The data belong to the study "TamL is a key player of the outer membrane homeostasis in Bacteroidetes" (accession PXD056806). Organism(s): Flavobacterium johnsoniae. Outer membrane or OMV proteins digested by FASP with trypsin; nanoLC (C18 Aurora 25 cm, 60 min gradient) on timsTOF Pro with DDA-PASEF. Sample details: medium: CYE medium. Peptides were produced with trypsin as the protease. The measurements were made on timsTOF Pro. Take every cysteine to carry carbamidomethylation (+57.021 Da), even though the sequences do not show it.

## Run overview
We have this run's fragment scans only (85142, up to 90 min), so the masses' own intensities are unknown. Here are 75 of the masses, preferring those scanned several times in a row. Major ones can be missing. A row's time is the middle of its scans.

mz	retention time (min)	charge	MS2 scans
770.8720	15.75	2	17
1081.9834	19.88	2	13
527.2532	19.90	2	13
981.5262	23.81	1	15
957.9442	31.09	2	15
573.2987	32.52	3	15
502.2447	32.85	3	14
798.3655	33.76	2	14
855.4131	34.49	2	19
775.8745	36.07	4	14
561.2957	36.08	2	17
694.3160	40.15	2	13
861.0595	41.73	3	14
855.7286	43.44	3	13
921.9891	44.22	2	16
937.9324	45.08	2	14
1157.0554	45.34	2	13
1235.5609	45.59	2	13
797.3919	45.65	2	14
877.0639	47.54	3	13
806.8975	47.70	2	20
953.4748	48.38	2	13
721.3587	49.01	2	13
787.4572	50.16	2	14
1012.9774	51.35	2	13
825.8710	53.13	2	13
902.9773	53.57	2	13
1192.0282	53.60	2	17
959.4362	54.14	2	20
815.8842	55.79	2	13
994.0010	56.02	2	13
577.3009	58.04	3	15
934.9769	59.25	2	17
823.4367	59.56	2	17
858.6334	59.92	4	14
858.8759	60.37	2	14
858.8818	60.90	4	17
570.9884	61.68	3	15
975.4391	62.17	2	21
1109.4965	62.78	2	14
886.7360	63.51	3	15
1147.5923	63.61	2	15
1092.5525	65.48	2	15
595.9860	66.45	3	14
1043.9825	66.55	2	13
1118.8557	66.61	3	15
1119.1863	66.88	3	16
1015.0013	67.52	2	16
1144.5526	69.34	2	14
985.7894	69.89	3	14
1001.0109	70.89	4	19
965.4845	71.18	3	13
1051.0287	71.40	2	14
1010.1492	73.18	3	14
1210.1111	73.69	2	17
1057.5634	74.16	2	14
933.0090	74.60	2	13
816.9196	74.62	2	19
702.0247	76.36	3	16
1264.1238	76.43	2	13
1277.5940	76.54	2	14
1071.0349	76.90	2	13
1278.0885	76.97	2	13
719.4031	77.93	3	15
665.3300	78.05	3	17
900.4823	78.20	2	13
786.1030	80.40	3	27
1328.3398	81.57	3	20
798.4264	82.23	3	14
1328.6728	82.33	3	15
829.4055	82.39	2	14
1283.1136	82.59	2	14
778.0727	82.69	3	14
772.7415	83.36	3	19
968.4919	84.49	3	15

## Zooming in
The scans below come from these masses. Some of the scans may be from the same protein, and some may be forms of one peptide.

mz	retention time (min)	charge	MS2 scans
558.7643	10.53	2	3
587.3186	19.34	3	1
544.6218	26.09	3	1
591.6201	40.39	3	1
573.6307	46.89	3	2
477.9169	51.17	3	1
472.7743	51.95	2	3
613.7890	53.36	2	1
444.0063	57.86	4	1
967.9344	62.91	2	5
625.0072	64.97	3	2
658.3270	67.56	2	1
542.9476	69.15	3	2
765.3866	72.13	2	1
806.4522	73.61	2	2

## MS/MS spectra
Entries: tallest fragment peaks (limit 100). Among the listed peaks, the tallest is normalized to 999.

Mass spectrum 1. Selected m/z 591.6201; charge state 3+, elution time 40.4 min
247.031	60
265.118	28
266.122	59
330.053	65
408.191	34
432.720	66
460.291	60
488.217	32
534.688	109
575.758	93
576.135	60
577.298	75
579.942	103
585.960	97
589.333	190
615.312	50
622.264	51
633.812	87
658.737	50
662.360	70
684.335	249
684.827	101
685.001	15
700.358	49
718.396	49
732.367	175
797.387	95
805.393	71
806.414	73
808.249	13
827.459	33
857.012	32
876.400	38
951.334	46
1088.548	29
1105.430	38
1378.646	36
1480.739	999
Hits:
#1 YEITDRDYQETALR [99%]
Annotated peaks: 1480.739: y12 | 684.335: y11^2 | 589.333: y5 | 732.367: y12-NH3^2 | 633.812: y10^2 | 805.393: y13^2 | 460.291: y4 | 622.264: b5 | 700.358: y6-NH3 | 265.118: a2

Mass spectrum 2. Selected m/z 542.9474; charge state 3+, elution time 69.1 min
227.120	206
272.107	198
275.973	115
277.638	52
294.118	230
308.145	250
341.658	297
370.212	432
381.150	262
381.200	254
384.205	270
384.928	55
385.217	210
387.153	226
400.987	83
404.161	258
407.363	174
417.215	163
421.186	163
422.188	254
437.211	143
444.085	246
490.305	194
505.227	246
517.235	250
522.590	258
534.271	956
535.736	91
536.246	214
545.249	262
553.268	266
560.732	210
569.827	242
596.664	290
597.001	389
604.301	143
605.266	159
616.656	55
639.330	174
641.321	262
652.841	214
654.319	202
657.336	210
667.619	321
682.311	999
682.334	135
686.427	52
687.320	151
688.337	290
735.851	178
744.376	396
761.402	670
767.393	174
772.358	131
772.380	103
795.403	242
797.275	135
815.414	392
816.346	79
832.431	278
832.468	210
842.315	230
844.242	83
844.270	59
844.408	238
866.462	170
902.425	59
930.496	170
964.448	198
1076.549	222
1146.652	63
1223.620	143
Hits:
#1 SHSLQEIANLLNCK [90%]
Annotated peaks: 682.311: b6 | 534.271: y4 | 761.402: y6 | 744.376: y6-NH3 | 815.414: y7-NH3 | 341.658: b6^2 | 832.431: y7 | 553.268: b5 | 404.161: y3-NH3 | 381.200: y6^2 | 517.235: y4-NH3 | 795.403: b7 | 294.118: b3-H2O | 1076.549: b10-NH3 | 536.246: b5-NH3 | 654.319: a6 | 421.186: y3

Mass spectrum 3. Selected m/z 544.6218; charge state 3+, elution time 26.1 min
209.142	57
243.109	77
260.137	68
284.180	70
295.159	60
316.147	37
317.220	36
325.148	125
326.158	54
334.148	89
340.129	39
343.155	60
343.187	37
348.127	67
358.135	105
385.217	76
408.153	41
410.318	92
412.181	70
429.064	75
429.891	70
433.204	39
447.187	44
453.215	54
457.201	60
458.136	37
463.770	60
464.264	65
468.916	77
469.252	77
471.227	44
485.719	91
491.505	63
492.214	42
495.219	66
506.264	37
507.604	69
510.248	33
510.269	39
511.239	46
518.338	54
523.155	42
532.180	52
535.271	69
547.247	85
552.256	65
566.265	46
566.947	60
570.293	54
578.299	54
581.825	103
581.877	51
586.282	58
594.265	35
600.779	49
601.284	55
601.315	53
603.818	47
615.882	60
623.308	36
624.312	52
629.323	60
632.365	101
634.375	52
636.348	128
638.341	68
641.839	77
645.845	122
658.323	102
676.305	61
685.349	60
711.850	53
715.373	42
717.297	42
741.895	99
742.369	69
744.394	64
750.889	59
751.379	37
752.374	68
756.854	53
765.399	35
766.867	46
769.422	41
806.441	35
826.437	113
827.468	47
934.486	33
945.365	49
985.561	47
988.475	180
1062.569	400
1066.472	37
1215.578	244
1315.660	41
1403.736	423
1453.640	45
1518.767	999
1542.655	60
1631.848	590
Hits:
#1 LDNQVHVGHDTVIGK [99%]
Annotated peaks: 1518.767: y14 | 1631.848: parent | 1403.736: y13 | 1062.569: y10 | 636.348: y12-H2O^2 | 325.148: b3-H2O | 826.437: y8 | 358.135: int DNQ | 658.323: b12^2 | 632.365: y6 | 385.217: y7^2 | 464.264: int QVHV | 343.155: b3 | 457.201: int DNQV | 750.889: y14-H2O^2 | 453.215: b4-H2O | 570.293: b5 | 471.227: b4 | 769.422: y7 | 1315.660: b12 | 751.379: y14-NH3^2 | 317.220: y3

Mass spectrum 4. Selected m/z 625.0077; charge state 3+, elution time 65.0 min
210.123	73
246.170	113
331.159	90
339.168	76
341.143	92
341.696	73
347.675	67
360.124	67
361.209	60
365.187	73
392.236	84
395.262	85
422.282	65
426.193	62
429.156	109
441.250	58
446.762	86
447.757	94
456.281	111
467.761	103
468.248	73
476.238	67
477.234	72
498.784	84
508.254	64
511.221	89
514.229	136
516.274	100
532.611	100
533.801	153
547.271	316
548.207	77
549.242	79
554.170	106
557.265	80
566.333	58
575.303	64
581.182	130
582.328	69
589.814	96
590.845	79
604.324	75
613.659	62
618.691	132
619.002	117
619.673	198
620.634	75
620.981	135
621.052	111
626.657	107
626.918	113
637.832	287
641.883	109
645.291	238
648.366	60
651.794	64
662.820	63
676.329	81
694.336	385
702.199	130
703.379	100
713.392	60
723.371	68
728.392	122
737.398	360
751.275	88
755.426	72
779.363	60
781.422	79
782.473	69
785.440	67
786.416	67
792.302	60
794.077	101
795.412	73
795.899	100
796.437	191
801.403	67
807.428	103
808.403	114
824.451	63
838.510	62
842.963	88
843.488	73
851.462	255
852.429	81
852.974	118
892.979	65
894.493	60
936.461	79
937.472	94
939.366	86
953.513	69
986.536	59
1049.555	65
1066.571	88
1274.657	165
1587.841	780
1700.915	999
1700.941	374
Hits:
#1 ATINAKPQLEIFADDVK [99%]
Annotated peaks: 1700.915: y15 | 1587.841: y14 | 694.336: y6 | 737.398: y13^2 | 547.271: y5 | 637.832: y11^2 | 1274.657: y11 | 533.801: b10^2 | 728.392: y13-H2O^2 | 619.002: parent-H2O^3 | 807.428: y7 | 516.274: y9-H2O^2 | 1066.571: b10 | 676.329: y6-H2O | 936.461: y8 | 582.328: b6-NH3 | 347.675: y6^2 | 476.238: y4 | 892.979: y16-NH3^2 | 1049.555: y9 | 824.451: b8 | 361.209: y3

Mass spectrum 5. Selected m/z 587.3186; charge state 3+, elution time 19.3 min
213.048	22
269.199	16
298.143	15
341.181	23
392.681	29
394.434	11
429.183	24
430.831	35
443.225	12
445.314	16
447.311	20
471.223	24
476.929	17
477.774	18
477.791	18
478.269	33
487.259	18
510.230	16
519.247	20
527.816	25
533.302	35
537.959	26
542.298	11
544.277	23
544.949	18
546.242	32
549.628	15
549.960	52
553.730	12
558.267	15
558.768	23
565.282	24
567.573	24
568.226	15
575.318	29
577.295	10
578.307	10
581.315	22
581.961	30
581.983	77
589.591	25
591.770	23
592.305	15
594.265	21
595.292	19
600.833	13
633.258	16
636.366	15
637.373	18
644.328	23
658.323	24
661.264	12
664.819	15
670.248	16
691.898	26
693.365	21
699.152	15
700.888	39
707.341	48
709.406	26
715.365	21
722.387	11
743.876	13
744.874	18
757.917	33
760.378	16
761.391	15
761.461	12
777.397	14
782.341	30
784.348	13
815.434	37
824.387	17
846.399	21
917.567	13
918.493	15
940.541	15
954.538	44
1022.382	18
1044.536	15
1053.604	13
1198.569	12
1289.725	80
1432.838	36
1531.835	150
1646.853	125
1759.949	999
Compared with scan 3, the neutral mass is about 128.09 Da heavier. Shared peaks include scan 3's b4 and b12^2. Shifted by that mass: scan 3's y3 to 445.314 (y4 here), y8 to 954.538 (y9 here), y13 to 1531.835 (y14 here), y14 to 1646.853 (y15 here).
Hits:
#1 LDNQVHVGHDTVIGKK [99%]
Annotated peaks: 1759.949: parent | 1531.835: y14 | 1646.853: y15 | 1289.725: y12 | 707.341: b6 | 954.538: y9 | 700.888: y13-NH3^2 | 815.434: y15-NH3^2 | 757.917: y14-NH3^2 | 709.406: y13^2 | 471.223: b4 | 658.323: b12^2 | 581.315: parent-H2O^3 | 846.399: b8-NH3 | 477.774: y9^2 | 445.314: y4 | 549.628: y15^3 | 558.267: b10^2 | 636.366: y12-H2O^2 | 1053.604: y10 | 1198.569: b11-H2O | 443.225: a4

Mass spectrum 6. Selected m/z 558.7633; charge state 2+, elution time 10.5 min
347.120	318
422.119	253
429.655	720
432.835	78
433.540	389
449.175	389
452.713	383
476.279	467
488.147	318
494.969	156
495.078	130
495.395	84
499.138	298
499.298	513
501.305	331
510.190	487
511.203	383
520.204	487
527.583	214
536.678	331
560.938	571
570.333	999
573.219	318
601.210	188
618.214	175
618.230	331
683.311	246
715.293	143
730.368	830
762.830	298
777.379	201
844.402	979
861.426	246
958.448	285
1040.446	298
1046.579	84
Hits:
#1 SANNCAPAVGR [99%]
Annotated peaks: 570.333: y6 | 844.402: y8 | 730.368: y7 | 499.298: y5 | 618.230: b6 | 958.448: y9 | 601.210: b6-NH3 | 715.293: b7

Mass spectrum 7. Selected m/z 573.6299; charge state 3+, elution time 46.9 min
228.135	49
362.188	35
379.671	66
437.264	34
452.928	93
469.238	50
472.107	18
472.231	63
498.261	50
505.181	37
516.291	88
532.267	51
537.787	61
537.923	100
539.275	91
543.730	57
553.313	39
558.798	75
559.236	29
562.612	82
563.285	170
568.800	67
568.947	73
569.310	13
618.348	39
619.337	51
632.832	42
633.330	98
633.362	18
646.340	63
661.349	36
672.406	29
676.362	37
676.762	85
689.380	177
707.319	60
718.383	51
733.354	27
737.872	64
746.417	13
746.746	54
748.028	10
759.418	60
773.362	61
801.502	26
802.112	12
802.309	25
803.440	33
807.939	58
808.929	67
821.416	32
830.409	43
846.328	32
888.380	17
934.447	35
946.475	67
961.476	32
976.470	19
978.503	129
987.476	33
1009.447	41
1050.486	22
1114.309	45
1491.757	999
Hits: unassigned

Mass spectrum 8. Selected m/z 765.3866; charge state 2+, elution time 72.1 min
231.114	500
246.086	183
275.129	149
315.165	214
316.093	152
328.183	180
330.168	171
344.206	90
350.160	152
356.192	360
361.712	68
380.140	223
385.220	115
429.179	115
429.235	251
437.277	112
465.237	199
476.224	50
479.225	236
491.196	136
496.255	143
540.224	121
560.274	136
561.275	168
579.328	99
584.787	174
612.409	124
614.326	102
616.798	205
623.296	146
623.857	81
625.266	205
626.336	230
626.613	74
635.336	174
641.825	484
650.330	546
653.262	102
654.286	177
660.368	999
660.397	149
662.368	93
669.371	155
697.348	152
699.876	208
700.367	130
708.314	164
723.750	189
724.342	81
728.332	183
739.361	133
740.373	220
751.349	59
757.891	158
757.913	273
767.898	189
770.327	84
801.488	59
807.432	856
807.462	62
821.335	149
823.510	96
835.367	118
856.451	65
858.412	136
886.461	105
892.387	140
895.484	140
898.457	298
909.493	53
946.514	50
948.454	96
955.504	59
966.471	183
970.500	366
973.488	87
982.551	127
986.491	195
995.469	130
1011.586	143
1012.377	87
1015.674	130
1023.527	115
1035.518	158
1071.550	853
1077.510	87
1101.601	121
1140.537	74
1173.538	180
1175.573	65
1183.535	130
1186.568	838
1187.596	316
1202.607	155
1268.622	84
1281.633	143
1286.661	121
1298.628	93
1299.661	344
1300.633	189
Hits:
#1 MVIDTYFNQIASK [99%]
Annotated peaks: 660.368: y6 | 807.432: y7 | 1071.550: y9 | 1186.568: y10 | 650.330: y11^2 | 231.114: b2 | 641.825: y11-NH3^2 | 970.500: y8 | 356.192: int NQI | 1299.661: y11 | 429.235: int VIDT | 699.876: y12^2 | 584.787: y10-H2O^2 | 330.168: int IDT | 1281.633: y11-H2O | 560.274: b5 | 344.206: b3

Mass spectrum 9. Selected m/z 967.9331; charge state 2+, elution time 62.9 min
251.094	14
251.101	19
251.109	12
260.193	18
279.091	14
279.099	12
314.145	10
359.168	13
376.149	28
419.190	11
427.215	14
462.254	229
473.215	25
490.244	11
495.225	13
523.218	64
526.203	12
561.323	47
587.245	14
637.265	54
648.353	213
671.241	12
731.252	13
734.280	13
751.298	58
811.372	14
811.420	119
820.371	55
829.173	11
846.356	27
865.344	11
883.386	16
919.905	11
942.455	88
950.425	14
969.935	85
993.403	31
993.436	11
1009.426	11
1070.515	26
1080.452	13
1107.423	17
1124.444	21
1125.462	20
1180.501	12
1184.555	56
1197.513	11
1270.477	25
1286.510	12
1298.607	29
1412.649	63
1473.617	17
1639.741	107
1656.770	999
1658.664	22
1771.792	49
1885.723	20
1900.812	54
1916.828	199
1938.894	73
Hits: not identified
Several fragments fit a peptide of similar m/z: YDPFNNNQMYSVNSIK/2 at m/z 967.44, with 279.099: b2 | 376.149: b3 | 523.218: b4 | 637.265: b5 | 865.344: b7 | 993.403: b8 | 1124.444: b9 | 1473.617: b12

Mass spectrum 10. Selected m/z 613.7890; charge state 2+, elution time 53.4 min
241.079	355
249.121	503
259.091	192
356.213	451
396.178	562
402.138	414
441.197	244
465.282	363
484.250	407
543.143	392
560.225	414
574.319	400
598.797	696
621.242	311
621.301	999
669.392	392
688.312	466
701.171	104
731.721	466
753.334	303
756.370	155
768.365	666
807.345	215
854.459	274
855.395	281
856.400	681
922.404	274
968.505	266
Hits:
#1 EELSFYPDAR [90%]
Annotated peaks: 621.301: y5 | 768.365: y6 | 241.079: b2-H2O | 855.395: y7 | 441.197: b4-H2O | 259.091: b2

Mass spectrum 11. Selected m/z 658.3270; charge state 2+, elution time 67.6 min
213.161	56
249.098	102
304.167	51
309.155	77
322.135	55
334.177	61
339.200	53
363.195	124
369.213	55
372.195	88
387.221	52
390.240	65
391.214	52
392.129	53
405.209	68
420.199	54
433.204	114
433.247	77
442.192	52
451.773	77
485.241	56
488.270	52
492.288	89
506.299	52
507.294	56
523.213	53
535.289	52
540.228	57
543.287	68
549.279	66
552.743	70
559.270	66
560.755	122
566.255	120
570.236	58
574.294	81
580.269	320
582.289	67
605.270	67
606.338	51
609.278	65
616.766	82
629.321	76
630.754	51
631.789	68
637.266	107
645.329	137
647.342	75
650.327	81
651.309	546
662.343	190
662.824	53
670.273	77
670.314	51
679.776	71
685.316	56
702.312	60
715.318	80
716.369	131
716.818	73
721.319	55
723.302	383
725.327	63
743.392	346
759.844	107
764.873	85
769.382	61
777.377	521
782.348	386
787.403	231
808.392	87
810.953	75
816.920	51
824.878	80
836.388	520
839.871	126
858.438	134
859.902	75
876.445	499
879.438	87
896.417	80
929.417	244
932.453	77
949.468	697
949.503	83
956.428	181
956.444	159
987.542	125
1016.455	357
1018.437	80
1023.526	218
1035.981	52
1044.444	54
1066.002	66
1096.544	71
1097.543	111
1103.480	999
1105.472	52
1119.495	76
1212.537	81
Hits:
#1 LVSSFMAFEER [90%]
Annotated peaks: 1103.480: y9 | 651.309: y5 | 782.348: y6 | 1016.455: y8 | 580.269: y4 | 929.417: y7 | 433.204: y3 | 213.161: b2 | 369.213: b4-H2O | 387.221: b4 | 304.167: y2
Likely interfering peptide: HQDNLDLLFVDGNTATAK/3 at m/z 658.00, with 662.343: y7 | 723.302: b6 | 777.377: y8 | 836.388: b7 | 876.445: y9 | 949.468: b8 | 1096.544: b9

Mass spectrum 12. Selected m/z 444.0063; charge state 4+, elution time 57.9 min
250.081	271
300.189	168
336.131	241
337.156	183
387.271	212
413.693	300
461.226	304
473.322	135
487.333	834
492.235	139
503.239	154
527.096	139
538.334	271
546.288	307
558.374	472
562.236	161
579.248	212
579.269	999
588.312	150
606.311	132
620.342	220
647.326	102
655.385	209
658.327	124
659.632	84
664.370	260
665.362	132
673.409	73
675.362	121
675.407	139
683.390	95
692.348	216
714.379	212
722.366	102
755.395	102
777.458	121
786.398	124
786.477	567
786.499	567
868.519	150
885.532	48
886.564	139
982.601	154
Hits:
#1 AHQQNIVPVIDAALRK [99%]
Annotated peaks: 579.269: b5 | 487.333: y4 | 786.477: y7 | 558.374: y5 | 692.348: b6 | 655.385: y6-H2O | 337.156: b3 | 562.236: b5-NH3 | 982.601: y9 | 868.519: y8-NH3 | 673.409: y6

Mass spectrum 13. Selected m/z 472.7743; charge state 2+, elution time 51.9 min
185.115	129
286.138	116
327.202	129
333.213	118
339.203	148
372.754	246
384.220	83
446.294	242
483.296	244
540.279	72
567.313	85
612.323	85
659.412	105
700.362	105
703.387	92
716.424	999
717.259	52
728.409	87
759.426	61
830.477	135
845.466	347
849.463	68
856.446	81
Hits:
#1 VEGVNLVSK [99%]
Annotated peaks: 716.424: y7 | 845.466: y8 | 446.294: y4 | 327.202: int VNL | 333.213: y3 | 286.138: b3 | 384.220: int GVNL

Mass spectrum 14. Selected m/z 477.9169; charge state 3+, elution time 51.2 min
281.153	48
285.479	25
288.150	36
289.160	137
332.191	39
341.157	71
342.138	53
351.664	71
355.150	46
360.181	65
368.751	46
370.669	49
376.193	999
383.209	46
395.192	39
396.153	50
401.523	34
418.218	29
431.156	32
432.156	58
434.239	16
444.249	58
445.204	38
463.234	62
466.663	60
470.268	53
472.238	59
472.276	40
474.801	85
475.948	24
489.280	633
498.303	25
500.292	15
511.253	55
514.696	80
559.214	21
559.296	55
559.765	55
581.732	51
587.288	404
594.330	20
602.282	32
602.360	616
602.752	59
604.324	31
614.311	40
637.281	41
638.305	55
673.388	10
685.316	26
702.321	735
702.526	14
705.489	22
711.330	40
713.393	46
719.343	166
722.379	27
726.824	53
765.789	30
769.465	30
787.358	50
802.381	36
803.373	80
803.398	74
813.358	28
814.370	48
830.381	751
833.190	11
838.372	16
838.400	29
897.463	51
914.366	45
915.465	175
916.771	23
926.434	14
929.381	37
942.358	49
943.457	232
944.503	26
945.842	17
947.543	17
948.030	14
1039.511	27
Hits:
#1 RPEGFDQLISGGR [99%]
Annotated peaks: 376.193: y4 | 830.381: b7 | 702.321: b6 | 489.280: y5 | 602.360: y6 | 587.288: b5 | 943.457: b8 | 915.465: a8 | 289.160: y3 | 351.664: b6^2 | 463.234: b8-H2O^2 | 472.238: b8^2 | 559.296: a5 | 383.209: b3 | 713.393: y7-NH3 | 802.381: a7 | 813.358: b7-NH3 | 1039.511: b9-NH3 | 926.434: b8-NH3

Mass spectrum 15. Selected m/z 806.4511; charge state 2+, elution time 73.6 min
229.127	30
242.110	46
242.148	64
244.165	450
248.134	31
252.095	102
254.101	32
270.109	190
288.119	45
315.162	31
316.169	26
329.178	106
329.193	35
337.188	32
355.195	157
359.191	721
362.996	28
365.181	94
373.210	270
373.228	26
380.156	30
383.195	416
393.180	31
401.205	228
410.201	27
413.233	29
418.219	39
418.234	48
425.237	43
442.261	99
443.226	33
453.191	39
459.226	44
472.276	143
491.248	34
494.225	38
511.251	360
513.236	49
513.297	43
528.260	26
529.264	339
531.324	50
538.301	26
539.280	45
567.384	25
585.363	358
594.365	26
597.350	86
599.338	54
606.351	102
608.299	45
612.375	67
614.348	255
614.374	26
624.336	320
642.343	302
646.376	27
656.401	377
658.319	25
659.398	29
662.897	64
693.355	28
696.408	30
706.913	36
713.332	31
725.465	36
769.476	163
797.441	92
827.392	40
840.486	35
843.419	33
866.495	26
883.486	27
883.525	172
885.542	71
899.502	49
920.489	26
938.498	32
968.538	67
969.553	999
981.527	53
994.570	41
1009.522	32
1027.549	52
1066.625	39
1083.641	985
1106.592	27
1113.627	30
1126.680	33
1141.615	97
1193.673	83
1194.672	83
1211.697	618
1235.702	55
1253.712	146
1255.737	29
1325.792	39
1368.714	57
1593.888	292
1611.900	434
Hits:
#1 EASIQISNIALIDPK [99%]
Annotated peaks: 1083.641: y10 | 359.191: y3 | 1211.697: y11 | 244.165: y2 | 1611.900: parent | 383.195: b4-H2O | 656.401: y6 | 511.251: b5-H2O | 585.363: y5 | 529.264: b5 | 624.336: b6-H2O | 642.343: b6 | 373.210: a4 | 614.348: a6 | 401.205: b4 | 270.109: b3-H2O | 883.525: y8 | 769.476: y7 | 1253.712: b12 | 472.276: y4 | 606.351: y11^2 | 442.261: y8^2 | 797.441: parent-H2O^2 | 597.350: y11-H2O^2 | 1193.673: y11-H2O | 1194.672: y11-NH3 | 242.148: int IQ | 662.897: y12^2 | 1368.714: b13 | 1235.702: b12-H2O | 1027.549: b10 | 288.119: b3 | 1066.625: y10-NH3 | 443.226: int QISN | 843.419: b8 | 938.498: b9-H2O | 1009.522: b10-H2O | 866.495: y8-NH3

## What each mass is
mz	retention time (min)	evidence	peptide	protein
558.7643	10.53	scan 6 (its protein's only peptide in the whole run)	SANNCAPAVGR	Arsenical-resistance protein (A5FBI9) (rests on one peptide)
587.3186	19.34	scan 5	LDNQVHVGHDTVIGKK	UDP-3-O-(3-hydroxymyristoyl) glucosamine N-acyltransferase (A5FFV6)
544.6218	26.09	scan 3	LDNQVHVGHDTVIGK	UDP-3-O-(3-hydroxymyristoyl) glucosamine N-acyltransferase (A5FFV6)
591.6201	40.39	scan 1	YEITDRDYQETALR	NUDIX domain-containing protein (A0A1M5NX97)
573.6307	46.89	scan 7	unknown	-
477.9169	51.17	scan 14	RPEGFDQLISGGR	UDP-3-O-(3-hydroxymyristoyl) glucosamine N-acyltransferase (A5FFV6)
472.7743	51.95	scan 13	VEGVNLVSK	rplX
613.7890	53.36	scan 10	EELSFYPDAR	NUDIX domain-containing protein (A0A1M5NX97)
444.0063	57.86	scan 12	AHQQNIVPVIDAALRK	tsaD
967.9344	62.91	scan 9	unknown	-
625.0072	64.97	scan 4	ATINAKPQLEIFADDVK	Iron-regulated ABC transporter permease protein SufD (A0A1M5H9W3)
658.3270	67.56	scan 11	LVSSFMAFEER	Iron-regulated ABC transporter permease protein SufD (A0A1M5H9W3)
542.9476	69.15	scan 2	SHSLQEIANLLNCK	UDP-3-O-(3-hydroxymyristoyl) glucosamine N-acyltransferase (A5FFV6)
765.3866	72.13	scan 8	MVIDTYFNQIASK	Iron-regulated ABC transporter permease protein SufD (A0A1M5H9W3)
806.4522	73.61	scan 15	EASIQISNIALIDPK	rplX

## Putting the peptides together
- Scans 1 and 10: 2 peptides of NUDIX domain-containing protein (SAMN05444388_105141, A0A1M5NX97). These scans cover residues 87-100 and 140-149 of its 216 residues.
- Scans 2, 3, 5 and 14: 4 peptides of UDP-3-O-(3-hydroxymyristoyl) glucosamine N-acyltransferase (Fjoh_2900, A5FFV6). These scans cover residues 6-19, 167-179 and 210-225 of its 309 residues.
- Scans 4, 8 and 11: 3 peptides of Iron-regulated ABC transporter permease protein SufD (SAMN05444388_101762, A0A1M5H9W3). These scans cover residues 7-17, 124-136 and 353-369 of its 438 residues.
- Scans 13 and 15: 2 peptides of Large ribosomal subunit protein uL24 (rplX, A5FMY9). These scans cover residues 38-46 and 63-77 of its 104 residues.